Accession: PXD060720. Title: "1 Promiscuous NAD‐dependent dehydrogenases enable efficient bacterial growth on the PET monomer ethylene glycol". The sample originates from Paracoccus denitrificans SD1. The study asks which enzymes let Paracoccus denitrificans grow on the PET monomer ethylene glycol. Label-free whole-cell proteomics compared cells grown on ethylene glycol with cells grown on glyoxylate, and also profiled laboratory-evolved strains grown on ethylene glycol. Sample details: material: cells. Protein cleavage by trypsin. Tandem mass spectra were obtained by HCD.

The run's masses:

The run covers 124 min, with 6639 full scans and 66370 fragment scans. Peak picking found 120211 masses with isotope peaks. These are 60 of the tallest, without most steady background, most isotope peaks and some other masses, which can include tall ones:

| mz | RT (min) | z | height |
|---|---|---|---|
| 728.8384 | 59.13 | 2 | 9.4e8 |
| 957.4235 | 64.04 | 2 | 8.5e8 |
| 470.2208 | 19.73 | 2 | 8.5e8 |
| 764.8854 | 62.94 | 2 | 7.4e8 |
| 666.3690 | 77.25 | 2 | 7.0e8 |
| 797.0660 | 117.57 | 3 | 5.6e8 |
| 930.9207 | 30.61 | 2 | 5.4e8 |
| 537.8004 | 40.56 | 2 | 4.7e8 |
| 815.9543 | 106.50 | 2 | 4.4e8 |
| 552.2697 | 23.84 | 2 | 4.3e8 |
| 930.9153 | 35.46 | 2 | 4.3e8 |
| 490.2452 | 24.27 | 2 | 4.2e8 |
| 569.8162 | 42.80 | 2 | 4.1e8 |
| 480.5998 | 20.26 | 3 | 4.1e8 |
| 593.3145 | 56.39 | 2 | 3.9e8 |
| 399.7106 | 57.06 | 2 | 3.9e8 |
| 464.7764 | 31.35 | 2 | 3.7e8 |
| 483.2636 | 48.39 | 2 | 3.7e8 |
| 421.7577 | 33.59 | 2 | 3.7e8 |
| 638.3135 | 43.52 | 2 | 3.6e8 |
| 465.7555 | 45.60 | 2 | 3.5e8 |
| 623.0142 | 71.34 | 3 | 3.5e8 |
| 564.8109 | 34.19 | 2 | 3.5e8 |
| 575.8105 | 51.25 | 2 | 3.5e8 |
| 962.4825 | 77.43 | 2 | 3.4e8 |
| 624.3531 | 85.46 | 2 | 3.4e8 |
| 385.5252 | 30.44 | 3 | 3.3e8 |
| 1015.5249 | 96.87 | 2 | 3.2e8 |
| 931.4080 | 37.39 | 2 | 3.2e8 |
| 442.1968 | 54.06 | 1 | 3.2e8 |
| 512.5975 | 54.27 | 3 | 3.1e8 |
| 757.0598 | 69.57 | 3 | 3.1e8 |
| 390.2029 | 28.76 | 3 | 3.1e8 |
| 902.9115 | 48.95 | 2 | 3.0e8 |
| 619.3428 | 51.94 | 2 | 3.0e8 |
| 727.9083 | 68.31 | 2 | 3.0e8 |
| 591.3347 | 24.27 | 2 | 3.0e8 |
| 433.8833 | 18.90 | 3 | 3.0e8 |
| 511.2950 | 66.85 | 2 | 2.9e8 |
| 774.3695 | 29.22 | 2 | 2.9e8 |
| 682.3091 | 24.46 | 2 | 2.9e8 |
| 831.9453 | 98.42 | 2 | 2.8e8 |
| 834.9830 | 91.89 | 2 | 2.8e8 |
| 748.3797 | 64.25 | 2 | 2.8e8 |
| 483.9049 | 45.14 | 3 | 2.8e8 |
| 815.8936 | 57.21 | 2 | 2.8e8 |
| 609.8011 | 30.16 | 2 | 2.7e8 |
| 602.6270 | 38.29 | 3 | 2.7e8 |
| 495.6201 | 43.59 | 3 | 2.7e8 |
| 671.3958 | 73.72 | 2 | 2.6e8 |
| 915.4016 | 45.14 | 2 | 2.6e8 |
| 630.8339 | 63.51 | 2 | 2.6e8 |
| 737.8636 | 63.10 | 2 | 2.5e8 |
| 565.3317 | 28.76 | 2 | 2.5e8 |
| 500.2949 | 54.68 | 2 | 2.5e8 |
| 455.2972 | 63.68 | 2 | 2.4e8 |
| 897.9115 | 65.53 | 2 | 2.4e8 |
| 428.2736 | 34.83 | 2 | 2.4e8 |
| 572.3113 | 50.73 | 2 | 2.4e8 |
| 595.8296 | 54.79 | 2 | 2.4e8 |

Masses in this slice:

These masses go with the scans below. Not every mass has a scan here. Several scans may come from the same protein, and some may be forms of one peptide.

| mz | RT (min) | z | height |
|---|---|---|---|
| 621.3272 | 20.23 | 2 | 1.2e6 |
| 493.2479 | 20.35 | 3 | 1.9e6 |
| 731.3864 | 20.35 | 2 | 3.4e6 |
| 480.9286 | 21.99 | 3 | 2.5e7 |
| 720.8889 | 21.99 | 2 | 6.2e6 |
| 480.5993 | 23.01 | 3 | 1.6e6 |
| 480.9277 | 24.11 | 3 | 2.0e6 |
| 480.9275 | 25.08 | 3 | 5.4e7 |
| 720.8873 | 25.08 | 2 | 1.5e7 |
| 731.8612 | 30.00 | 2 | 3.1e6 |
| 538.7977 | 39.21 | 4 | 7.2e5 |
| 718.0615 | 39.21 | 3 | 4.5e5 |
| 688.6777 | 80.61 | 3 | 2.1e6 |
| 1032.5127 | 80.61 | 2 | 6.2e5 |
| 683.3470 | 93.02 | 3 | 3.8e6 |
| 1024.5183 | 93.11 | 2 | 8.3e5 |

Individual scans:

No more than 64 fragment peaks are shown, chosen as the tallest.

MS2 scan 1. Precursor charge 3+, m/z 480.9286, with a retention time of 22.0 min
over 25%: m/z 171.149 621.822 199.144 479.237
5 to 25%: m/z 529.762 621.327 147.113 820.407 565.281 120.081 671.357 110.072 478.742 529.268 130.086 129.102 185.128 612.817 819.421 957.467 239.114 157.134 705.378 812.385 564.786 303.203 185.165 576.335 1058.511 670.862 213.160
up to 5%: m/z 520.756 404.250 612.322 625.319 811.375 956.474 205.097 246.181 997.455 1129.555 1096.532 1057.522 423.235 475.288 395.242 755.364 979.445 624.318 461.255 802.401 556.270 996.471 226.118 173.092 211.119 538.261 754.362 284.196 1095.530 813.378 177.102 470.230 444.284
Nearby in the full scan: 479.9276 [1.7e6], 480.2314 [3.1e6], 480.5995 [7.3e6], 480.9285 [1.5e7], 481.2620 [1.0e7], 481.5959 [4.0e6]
Peak annotations:
147.113  y1 +K
246.181  y2 +V
303.203  y3 +G
404.250  y4 +T
475.288  y5 +A
576.335  y6 +T
705.378  y7 +E
820.407  y8 +N(deam)
957.467  y9 +H
479.237  y9^2+
1058.511  y10 +T
529.762  y10^2+
1129.555  y11 +A
565.281  y11^2+
621.822  y12^2+ +L
671.357  y13^2+ +V
199.144  b2 +VV
129.102  y1-18
130.086  y1-17
802.401  y8-18
470.230  y9-18^2+
520.756  y10-18^2+
556.270  y11-18^2+
612.817  y12-18^2+
171.149  a2
157.134  int(LA-28)
173.092  int(AT)
185.128  int(LA)
185.165  int(VL-28)
211.119  int(TH-28)
213.160  int(VL)
239.114  int(TH)
284.196  int(VLA)
423.235  int(LATH)
110.072  immonium H
Top hit: VVLATHN(deam)ETATGVK, 95%
From: L-aspartate--glyoxylate aminotransferase (bhcA, A1B8Z3)

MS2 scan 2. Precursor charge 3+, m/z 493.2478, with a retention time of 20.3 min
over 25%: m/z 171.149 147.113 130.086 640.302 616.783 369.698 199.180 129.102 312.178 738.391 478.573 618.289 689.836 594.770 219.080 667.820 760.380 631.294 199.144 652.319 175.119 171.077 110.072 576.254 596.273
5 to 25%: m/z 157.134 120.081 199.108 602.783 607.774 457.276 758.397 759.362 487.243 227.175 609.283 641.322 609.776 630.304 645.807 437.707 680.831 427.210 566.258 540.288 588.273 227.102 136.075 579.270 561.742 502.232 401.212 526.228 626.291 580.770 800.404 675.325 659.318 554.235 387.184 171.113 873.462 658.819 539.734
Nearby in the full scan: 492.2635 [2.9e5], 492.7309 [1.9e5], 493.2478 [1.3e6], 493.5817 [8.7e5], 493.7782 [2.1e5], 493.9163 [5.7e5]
Peak annotations: none
Top hit: no reliable match

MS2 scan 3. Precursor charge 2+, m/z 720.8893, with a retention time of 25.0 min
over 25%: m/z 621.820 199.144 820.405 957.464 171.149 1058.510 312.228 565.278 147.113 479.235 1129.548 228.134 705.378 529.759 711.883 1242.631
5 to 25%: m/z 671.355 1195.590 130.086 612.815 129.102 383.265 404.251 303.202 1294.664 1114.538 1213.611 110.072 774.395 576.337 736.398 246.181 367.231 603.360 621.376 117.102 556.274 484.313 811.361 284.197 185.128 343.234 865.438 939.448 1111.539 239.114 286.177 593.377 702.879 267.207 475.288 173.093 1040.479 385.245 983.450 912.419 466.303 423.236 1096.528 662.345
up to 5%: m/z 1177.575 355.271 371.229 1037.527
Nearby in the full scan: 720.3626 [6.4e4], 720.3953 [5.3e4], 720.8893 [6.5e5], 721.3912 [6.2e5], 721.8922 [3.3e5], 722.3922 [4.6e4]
Same neutral mass as scan 1, at another charge, but 3 min later. The peaks in common include that scan's y9, y9^2+, y10, y10^2+, y11, y11^2+, y12^2+ and y13^2+.
Peak annotations:
147.113  y1 +K
246.181  y2 +V
303.202  y3 +G
404.251  y4 +T
475.288  y5 +A
576.337  y6 +T
705.378  y7 +E
820.405  y8 +N(deam)
957.464  y9 +H
479.235  y9^2+
1058.510  y10 +T
529.759  y10^2+
1129.548  y11 +A
565.278  y11^2+
1242.631  y12 +L
621.820  y12^2+
671.355  y13^2+ +V
199.144  b2 +VV
312.228  b3 +L
383.265  b4 +A
484.313  b5 +T
621.376  b6 +H
736.398  b7 +N(deam)
865.438  b8 +E
1037.527  b10 +TA
1195.590  b12 +TG
1294.664  b13 +V
129.102  y1-18
130.086  y1-17
286.177  y3-17
939.448  y9-18
1111.539  y11-18
556.274  y11-18^2+
612.815  y12-18^2+
662.345  y13-18^2+
466.303  b5-18
603.360  b6-18
1177.575  b12-18
171.149  a2
355.271  a4
593.377  a6
711.883  precursor-18^2+
173.093  int(AT)
185.128  int(LA)
239.114  int(TH)
284.197  int(VLA)
385.245  int(VLAT)
423.236  int(LATH)
110.072  immonium H
Top hit: VVLATHN(deam)ETATGVK, 99%
From: L-aspartate--glyoxylate aminotransferase (bhcA, A1B8Z3)

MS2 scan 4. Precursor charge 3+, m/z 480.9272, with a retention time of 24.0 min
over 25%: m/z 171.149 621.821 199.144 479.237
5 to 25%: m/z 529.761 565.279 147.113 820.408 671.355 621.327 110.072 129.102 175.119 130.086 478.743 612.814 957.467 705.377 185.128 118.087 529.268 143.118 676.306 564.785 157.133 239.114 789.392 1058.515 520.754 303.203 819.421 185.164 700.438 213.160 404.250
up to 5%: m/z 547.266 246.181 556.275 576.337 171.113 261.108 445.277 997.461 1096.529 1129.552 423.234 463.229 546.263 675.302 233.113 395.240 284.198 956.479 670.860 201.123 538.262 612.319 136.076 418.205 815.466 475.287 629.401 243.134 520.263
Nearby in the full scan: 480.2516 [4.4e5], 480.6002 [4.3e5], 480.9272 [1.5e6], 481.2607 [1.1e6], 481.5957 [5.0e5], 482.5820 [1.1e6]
The same precursor as scan 1, but 2 min later. Recurring here: that scan's y9, y9^2+, y10, y10^2+, y11, y11^2+, y12^2+ and y13^2+.
Peak annotations:
147.113  y1 +K
246.181  y2 +V
303.203  y3 +G
404.250  y4 +T
475.287  y5 +A
576.337  y6 +T
705.377  y7 +E
820.408  y8 +N(deam)
957.467  y9 +H
479.237  y9^2+
1058.515  y10 +T
529.761  y10^2+
1129.552  y11 +A
565.279  y11^2+
621.821  y12^2+ +L
671.355  y13^2+ +V
199.144  b2 +VV
129.102  y1-18
130.086  y1-17
520.754  y10-18^2+
556.275  y11-18^2+
612.814  y12-18^2+
171.149  a2
157.133  int(LA-28)
185.128  int(LA)
185.164  int(VL-28)
213.160  int(VL)
239.114  int(TH)
284.198  int(VLA)
423.234  int(LATH)
110.072  immonium H
Top hit: VVLATHN(deam)ETATGVK, 98%
From: L-aspartate--glyoxylate aminotransferase (bhcA, A1B8Z3)

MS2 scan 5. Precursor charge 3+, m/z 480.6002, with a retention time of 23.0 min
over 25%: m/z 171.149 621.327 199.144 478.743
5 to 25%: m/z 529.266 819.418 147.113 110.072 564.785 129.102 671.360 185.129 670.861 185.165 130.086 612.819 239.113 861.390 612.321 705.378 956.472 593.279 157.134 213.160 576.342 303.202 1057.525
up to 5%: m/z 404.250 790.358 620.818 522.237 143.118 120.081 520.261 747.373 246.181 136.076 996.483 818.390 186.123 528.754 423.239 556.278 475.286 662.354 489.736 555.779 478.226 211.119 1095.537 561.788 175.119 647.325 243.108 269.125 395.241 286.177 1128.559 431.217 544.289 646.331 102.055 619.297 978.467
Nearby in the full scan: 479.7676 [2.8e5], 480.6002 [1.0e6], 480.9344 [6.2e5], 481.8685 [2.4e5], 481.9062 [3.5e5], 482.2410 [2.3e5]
Against scan 4, the neutral mass is about 0.98 Da lighter. Recurring here: scan 4's b2, y1, y2, y3, y4, y5 and y7. Shifted by that mass, divided by the ion's charge: scan 4's y8 to 819.418, y9 to 956.472, y9^2+ to 478.743, y10 to 1057.525, y10^2+ to 529.266.
Peak annotations:
147.113  y1 +K
246.181  y2 +V
303.202  y3 +G
404.250  y4 +T
475.286  y5 +A
705.378  y7 +ET
819.418  y8 +N
956.472  y9 +H
478.743  y9^2+
1057.525  y10 +T
529.266  y10^2+
1128.559  y11 +A
564.785  y11^2+
621.327  y12^2+ +L
670.861  y13^2+ +V
199.144  b2 +VV
129.102  y1-18
130.086  y1-17
286.177  y3-17
520.261  y10-18^2+
555.779  y11-18^2+
556.278  y11-17^2+
612.321  y12-18^2+
612.819  y12-17^2+
662.354  y13-17^2+
171.149  a2
157.134  int(LA-28)
185.129  int(LA)
185.165  int(VL-28)
211.119  int(TH-28)
213.160  int(VL)
239.113  int(TH)
102.055  immonium E
110.072  immonium H
671.360  y13^2+ isotope
Top hit: VVLATHNETATGVK, 99%
From: L-aspartate--glyoxylate aminotransferase (bhcA, A1B8Z3)

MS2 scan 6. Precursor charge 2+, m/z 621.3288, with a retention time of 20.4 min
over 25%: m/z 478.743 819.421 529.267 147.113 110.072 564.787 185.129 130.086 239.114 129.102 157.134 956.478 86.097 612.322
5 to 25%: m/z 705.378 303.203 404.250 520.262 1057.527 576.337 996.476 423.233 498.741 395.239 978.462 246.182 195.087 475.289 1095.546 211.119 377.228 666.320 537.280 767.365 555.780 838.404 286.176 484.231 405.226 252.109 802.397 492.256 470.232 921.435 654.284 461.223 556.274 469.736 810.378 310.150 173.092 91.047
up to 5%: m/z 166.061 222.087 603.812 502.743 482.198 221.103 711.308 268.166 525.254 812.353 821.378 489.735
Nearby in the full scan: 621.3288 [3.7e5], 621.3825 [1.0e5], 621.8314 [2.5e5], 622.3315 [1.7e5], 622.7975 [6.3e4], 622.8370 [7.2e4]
Against scan 5, the neutral mass is about 198.14 Da lighter. Shared peaks include that scan's y5, y7, y8, y9, y9^2+, y10, y10^2+ and y11^2+.
Peak annotations:
147.113  y1 +K
246.182  y2 +V
303.203  y3 +G
404.250  y4 +T
475.289  y5 +A
576.337  y6 +T
705.378  y7 +E
819.421  y8 +N
956.478  y9 +H
478.743  y9^2+
1057.527  y10 +T
529.267  y10^2+
564.787  y11^2+ +A
185.129  b2 +LA
286.176  b3 +T
423.233  b4 +H
537.280  b5 +N
666.320  b6 +E
767.365  b7 +T
838.404  b8 +A
470.232  b9^2+ +T
996.476  b10 +G
498.741  b10^2+
1095.546  b11 +V
129.102  y1-18
130.086  y1-17
802.397  y8-17
469.736  y9-18^2+
520.262  y10-18^2+
555.780  y11-18^2+
556.274  y11-17^2+
268.166  b3-18
405.226  b4-18
821.378  b8-17
921.435  b9-18
461.223  b9-18^2+
978.462  b10-18
489.735  b10-18^2+
157.134  a2
395.239  a4
612.322  precursor-18^2+
173.092  int(AT)
211.119  int(TH-28)
221.103  int(TH-18)
239.114  int(TH)
252.109  int(HN)
310.150  int(ATH)
482.198  int(THNE)
86.097  immonium L/I
110.072  immonium H
Top hit: LATHNETATGVK, 99%
From: L-aspartate--glyoxylate aminotransferase (bhcA, A1B8Z3)

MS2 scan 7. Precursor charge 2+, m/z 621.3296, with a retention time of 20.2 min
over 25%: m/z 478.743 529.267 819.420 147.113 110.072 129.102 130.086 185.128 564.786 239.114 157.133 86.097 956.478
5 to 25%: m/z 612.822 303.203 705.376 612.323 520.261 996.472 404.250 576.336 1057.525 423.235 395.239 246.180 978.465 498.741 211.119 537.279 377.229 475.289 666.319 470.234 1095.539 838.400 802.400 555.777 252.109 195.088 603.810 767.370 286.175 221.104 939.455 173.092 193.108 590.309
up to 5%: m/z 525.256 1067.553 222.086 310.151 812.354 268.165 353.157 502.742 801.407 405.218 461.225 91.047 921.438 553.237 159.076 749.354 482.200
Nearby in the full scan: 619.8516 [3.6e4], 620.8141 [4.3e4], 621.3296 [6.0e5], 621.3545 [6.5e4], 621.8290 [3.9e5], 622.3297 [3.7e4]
Same precursor as scan 6 and at about the same time. Recurring here: that scan's y6, y7, y8, y9, y9^2+, y10, y10^2+ and y11^2+.
Peak annotations:
147.113  y1 +K
246.180  y2 +V
303.203  y3 +G
404.250  y4 +T
475.289  y5 +A
576.336  y6 +T
705.376  y7 +E
819.420  y8 +N
956.478  y9 +H
478.743  y9^2+
1057.525  y10 +T
529.267  y10^2+
564.786  y11^2+ +A
185.128  b2 +LA
286.175  b3 +T
423.235  b4 +H
537.279  b5 +N
666.319  b6 +E
767.370  b7 +T
838.400  b8 +A
939.455  b9 +T
470.234  b9^2+
996.472  b10 +G
498.741  b10^2+
1095.539  b11 +V
129.102  y1-18
130.086  y1-17
801.407  y8-18
802.400  y8-17
555.777  y11-18^2+
268.165  b3-18
749.354  b7-18
921.438  b9-18
461.225  b9-18^2+
978.465  b10-18
157.133  a2
395.239  a4
1067.553  a11
612.323  precursor-18^2+
612.822  precursor-17^2+
159.076  int(TG)
173.092  int(AT)
211.119  int(TH-28)
221.104  int(TH-18)
239.114  int(TH)
252.109  int(HN)
310.151  int(ATH)
353.157  int(THN)
482.200  int(THNE)
86.097  immonium L/I
110.072  immonium H
Top hit: LATHNETATGVK, 99%
From: L-aspartate--glyoxylate aminotransferase (bhcA, A1B8Z3)

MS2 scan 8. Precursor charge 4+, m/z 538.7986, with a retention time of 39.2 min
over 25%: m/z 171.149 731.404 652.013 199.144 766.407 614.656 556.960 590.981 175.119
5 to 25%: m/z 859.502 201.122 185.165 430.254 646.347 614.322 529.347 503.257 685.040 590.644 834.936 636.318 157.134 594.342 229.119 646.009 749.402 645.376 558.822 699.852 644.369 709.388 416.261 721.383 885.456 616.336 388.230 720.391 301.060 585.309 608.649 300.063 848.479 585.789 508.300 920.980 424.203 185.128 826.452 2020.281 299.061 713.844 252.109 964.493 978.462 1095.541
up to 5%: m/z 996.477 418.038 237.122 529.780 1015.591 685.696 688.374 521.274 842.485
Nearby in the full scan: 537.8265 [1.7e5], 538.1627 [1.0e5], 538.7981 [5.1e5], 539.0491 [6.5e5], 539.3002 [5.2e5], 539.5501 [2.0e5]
Against scan 5, the neutral mass is about 712.39 Da heavier. Recurring here: that scan's b2. Shifted by that mass, divided by the ion's charge: that scan's y1 to 859.502 (y8 here), y3 to 1015.591 (y10 here), y9^2+ to 834.936 (y16^2+ here), y10^2+ to 885.456 (y17^2+ here), y11^2+ to 920.980 (y18^2+ here).
Peak annotations:
175.119  y1 +R
416.261  y4 +AAV
529.347  y5 +I
644.369  y6 +D
731.404  y7 +S
859.502  y8 +K
430.254  y8^2+
1015.591  y10 +GV
508.300  y10^2+
558.822  y11^2+ +T
594.342  y12^2+ +A
709.388  y14^2+ +ET
766.407  y15^2+ +N
834.936  y16^2+ +H
556.960  y16^3+
885.456  y17^2+ +T
590.644  y17^3+
920.980  y18^2+ +A
614.322  y18^3+
652.013  y19^3+ +L
685.040  y20^3+ +V
199.144  b2 +VV
171.149  a2
157.134  int(LA-28)
185.128  int(LA)
201.122  int(DI-28)
229.119  int(DI)
252.109  int(HN)
590.981  y17^3+ isotope
614.656  y18^3+ isotope
Top hit: VVLATHNETATGVKSDIAAVR, 99%
From: L-aspartate--glyoxylate aminotransferase (bhcA, A1B8Z3)

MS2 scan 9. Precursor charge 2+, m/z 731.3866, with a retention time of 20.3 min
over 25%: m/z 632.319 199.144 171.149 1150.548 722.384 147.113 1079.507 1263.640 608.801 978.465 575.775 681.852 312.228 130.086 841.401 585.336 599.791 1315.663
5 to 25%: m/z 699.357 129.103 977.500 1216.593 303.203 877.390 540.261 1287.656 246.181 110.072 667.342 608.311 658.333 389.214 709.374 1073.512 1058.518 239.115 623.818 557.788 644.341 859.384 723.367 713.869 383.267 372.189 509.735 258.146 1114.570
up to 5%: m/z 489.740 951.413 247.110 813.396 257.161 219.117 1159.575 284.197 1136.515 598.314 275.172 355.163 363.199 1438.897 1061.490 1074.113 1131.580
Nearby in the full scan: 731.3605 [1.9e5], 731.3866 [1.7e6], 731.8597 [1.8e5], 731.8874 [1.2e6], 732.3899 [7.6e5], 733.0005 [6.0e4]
Compared with scan 5, the neutral mass is about 21.98 Da heavier. Recurring here: scan 5's b2, y1, y2 and y3. Moved by the same mass, divided by the ion's charge: that scan's y8 to 841.401, y9 to 978.465, y9^2+ to 489.740, y10 to 1079.507, y10^2+ to 540.261.
Peak annotations:
147.113  y1 +K
246.181  y2 +V
303.203  y3 +G
841.401  y8
978.465  y9 +H
489.740  y9^2+
1079.507  y10 +T
540.261  y10^2+
1150.548  y11 +A
575.775  y11^2+
1263.640  y12 +L
632.319  y12^2+
681.852  y13^2+ +V
199.144  b2 +VV
312.228  b3 +L
383.267  b4 +A
1058.518  b10
1159.575  b11 +T
1216.593  b12 +G
608.801  b12^2+
1315.663  b13 +V
658.333  b13^2+
129.103  y1-18
130.086  y1-17
1061.490  y10-18
599.791  b12-18^2+
171.149  a2
1131.580  a11
722.384  precursor-18^2+
239.115  int(TH)
258.146  int(TGV)
284.197  int(VLA)
110.072  immonium H
Top hit: VVLATHNETATGVK, carrying a sodium ion in place of a proton (+21.982 Da) at an undetermined site, 90%
From: L-aspartate--glyoxylate aminotransferase (bhcA, A1B8Z3)

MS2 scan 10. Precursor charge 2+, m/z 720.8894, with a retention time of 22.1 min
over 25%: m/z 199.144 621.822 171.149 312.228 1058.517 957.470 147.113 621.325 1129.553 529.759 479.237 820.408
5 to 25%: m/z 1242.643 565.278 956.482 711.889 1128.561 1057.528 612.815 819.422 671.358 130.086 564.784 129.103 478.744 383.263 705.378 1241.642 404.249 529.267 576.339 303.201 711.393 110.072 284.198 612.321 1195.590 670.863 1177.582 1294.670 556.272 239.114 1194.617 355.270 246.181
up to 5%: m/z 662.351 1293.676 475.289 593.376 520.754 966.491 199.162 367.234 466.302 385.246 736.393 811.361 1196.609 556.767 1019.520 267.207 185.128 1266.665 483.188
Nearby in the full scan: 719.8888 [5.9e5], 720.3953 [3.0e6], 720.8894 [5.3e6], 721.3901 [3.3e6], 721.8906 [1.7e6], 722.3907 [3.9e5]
Same precursor as scan 3, but 3 min earlier. The peaks in common include that scan's y9^2+, y10, y10^2+, y11, y11^2+, y12, y12^2+ and y13^2+.
Peak annotations:
147.113  y1 +K
246.181  y2 +V
303.201  y3 +G
404.249  y4 +T
475.289  y5 +A
576.339  y6 +T
705.378  y7 +E
820.408  y8 +N(deam)
957.470  y9 +H
479.237  y9^2+
1058.517  y10 +T
529.759  y10^2+
1129.553  y11 +A
565.278  y11^2+
1242.643  y12 +L
621.822  y12^2+
671.358  y13^2+ +V
199.144  b2 +VV
312.228  b3 +L
383.263  b4 +A
736.393  b7 +THN(deam)
966.491  b9 +ET
1195.590  b12 +ATG
1294.670  b13 +V
129.103  y1-18
130.086  y1-17
520.754  y10-18^2+
556.272  y11-18^2+
556.767  y11-17^2+
612.815  y12-18^2+
662.351  y13-18^2+
466.302  b5-18
1019.520  b10-18
1177.582  b12-18
171.149  a2
355.270  a4
1266.665  a13
711.889  precursor-18^2+
185.128  int(LA)
239.114  int(TH)
284.198  int(VLA)
385.246  int(VLAT)
483.188  int(THN(deam)E)
110.072  immonium H
Top hit: VVLATHN(deam)ETATGVK, 98%
From: L-aspartate--glyoxylate aminotransferase (bhcA, A1B8Z3)

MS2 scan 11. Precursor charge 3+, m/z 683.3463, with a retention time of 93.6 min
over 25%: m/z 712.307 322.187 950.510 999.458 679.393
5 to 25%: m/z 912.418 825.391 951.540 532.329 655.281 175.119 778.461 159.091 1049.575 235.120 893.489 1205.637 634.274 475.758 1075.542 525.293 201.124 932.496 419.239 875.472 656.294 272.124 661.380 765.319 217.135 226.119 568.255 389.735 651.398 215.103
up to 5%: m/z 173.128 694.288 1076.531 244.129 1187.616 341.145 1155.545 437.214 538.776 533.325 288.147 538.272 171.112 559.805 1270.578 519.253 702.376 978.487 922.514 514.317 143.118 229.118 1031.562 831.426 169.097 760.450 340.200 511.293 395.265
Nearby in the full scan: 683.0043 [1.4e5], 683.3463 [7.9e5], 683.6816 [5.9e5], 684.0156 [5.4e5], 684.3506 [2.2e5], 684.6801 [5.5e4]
Peak annotations:
175.119  y1 +R
322.187  y2 +F
437.214  y3 +D
568.255  y4 +M
655.281  y5 +S
712.307  y6 +G
825.391  y7 +I
912.418  y8 +S
999.458  y9 +S
1155.545  y11 +GV
1270.578  y12 +D
235.120  b2 +HP
419.239  b4 +AL
532.329  b5 +L
679.393  b6 +F
340.200  b6^2+
778.461  b7 +V
389.735  b7^2+
893.489  b8 +D
950.510  b9 +G
475.758  b9^2+
1049.575  b10 +V
525.293  b10^2+
288.147  b3-18
514.317  b5-18
661.380  b6-18
760.450  b7-18
875.472  b8-18
932.496  b9-18
1031.562  b10-18
559.805  b11-18^2+
1205.637  b12-18
651.398  a6
922.514  a9
143.118  int(IG-28)
169.097  int(PA)
171.112  int(IG)
173.128  int(SI-28)
201.124  int(SI)
215.103  int(VD)
226.119  int(GVS-18)
244.129  int(GVS)
272.124  int(VDG)
395.265  int(PALL)
Top hit: HPALLFVDGVSSIGSMDFR, 99%
From: L-aspartate--glyoxylate aminotransferase (bhcA, A1B8Z3)

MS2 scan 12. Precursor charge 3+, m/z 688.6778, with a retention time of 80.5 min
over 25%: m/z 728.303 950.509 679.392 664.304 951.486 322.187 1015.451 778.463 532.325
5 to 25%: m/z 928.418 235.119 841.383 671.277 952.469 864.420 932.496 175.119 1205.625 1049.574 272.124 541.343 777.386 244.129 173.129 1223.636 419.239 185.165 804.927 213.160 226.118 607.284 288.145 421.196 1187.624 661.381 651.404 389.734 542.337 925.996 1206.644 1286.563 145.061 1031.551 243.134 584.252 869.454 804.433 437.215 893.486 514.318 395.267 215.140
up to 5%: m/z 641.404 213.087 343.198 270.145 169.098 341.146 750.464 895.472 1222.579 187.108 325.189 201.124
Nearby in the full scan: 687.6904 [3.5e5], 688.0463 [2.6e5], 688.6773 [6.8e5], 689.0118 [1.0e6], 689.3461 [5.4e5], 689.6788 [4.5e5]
Compared with scan 11, this peptide measures about 15.99 Da heavier. The peaks in common include scan 11's b7, b7^2+, b8, b9, b10, y1, y2 and y3. Moved by the same mass: scan 11's y4 to 584.252, y5 to 671.277, y6 to 728.303, y7 to 841.383, y8 to 928.418.
Peak annotations:
175.119  y1 +R
322.187  y2 +F
437.215  y3 +D
584.252  y4 +M(ox)
671.277  y5 +S
728.303  y6 +G
841.383  y7 +I
421.196  y7^2+
928.418  y8 +S
1015.451  y9 +S
1286.563  y12 +DGV
235.119  b2 +HP
419.239  b4 +AL
532.325  b5 +L
679.392  b6 +F
778.463  b7 +V
389.734  b7^2+
893.486  b8 +D
950.509  b9 +G
1049.574  b10 +V
1223.636  b12 +SS
607.284  y5-64
664.304  y6-64
777.386  y7-64
864.420  y8-64
288.145  b3-18
514.318  b5-18
661.381  b6-18
932.496  b9-18
1205.625  b12-18
750.464  a7
145.061  int(GS)
169.098  int(PA)
173.129  int(SI-28)
187.108  int(VS)
201.124  int(SI)
226.118  int(GVS-18)
244.129  int(GVS)
272.124  int(VDG)
395.267  int(PALL)
542.337  int(PALLF)
641.404  int(PALLFV)
Top hit: HPALLFVDGVSSIGSM(ox)DFR, 99%
From: L-aspartate--glyoxylate aminotransferase (bhcA, A1B8Z3)

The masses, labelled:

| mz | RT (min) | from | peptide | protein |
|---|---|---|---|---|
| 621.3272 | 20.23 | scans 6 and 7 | LATHNETATGVK | bhcA |
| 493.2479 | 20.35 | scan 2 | not assigned | - |
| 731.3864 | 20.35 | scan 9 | VVLATHNETATGVK plus a sodium ion in place of a proton (+21.982 Da), site not determined | bhcA |
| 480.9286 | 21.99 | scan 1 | VVLATHN(deam)ETATGVK | bhcA |
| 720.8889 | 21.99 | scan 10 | VVLATHN(deam)ETATGVK | bhcA |
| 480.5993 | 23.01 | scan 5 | VVLATHNETATGVK | bhcA |
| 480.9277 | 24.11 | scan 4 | VVLATHN(deam)ETATGVK | bhcA |
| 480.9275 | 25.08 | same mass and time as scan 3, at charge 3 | VVLATHN(deam)ETATGVK | bhcA |
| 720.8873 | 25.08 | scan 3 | VVLATHN(deam)ETATGVK | bhcA |
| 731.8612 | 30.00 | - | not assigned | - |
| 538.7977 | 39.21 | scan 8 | VVLATHNETATGVKSDIAAVR | bhcA |
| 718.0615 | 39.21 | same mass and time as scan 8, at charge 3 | VVLATHNETATGVKSDIAAVR | bhcA |
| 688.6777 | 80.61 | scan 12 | HPALLFVDGVSSIGSM(ox)DFR | bhcA |
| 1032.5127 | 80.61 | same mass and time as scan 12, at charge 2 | HPALLFVDGVSSIGSM(ox)DFR | bhcA |
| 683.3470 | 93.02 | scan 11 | HPALLFVDGVSSIGSMDFR | bhcA |
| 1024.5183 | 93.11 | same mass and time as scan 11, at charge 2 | HPALLFVDGVSSIGSMDFR | bhcA |

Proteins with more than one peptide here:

- Scans 1, 3, 4, 5, 6, 7, 8, 9, 10, 11 and 12: 4 peptides of L-aspartate--glyoxylate aminotransferase (bhcA, A1B8Z3). These scans cover residues 135-155 and 163-181 of its 396 residues.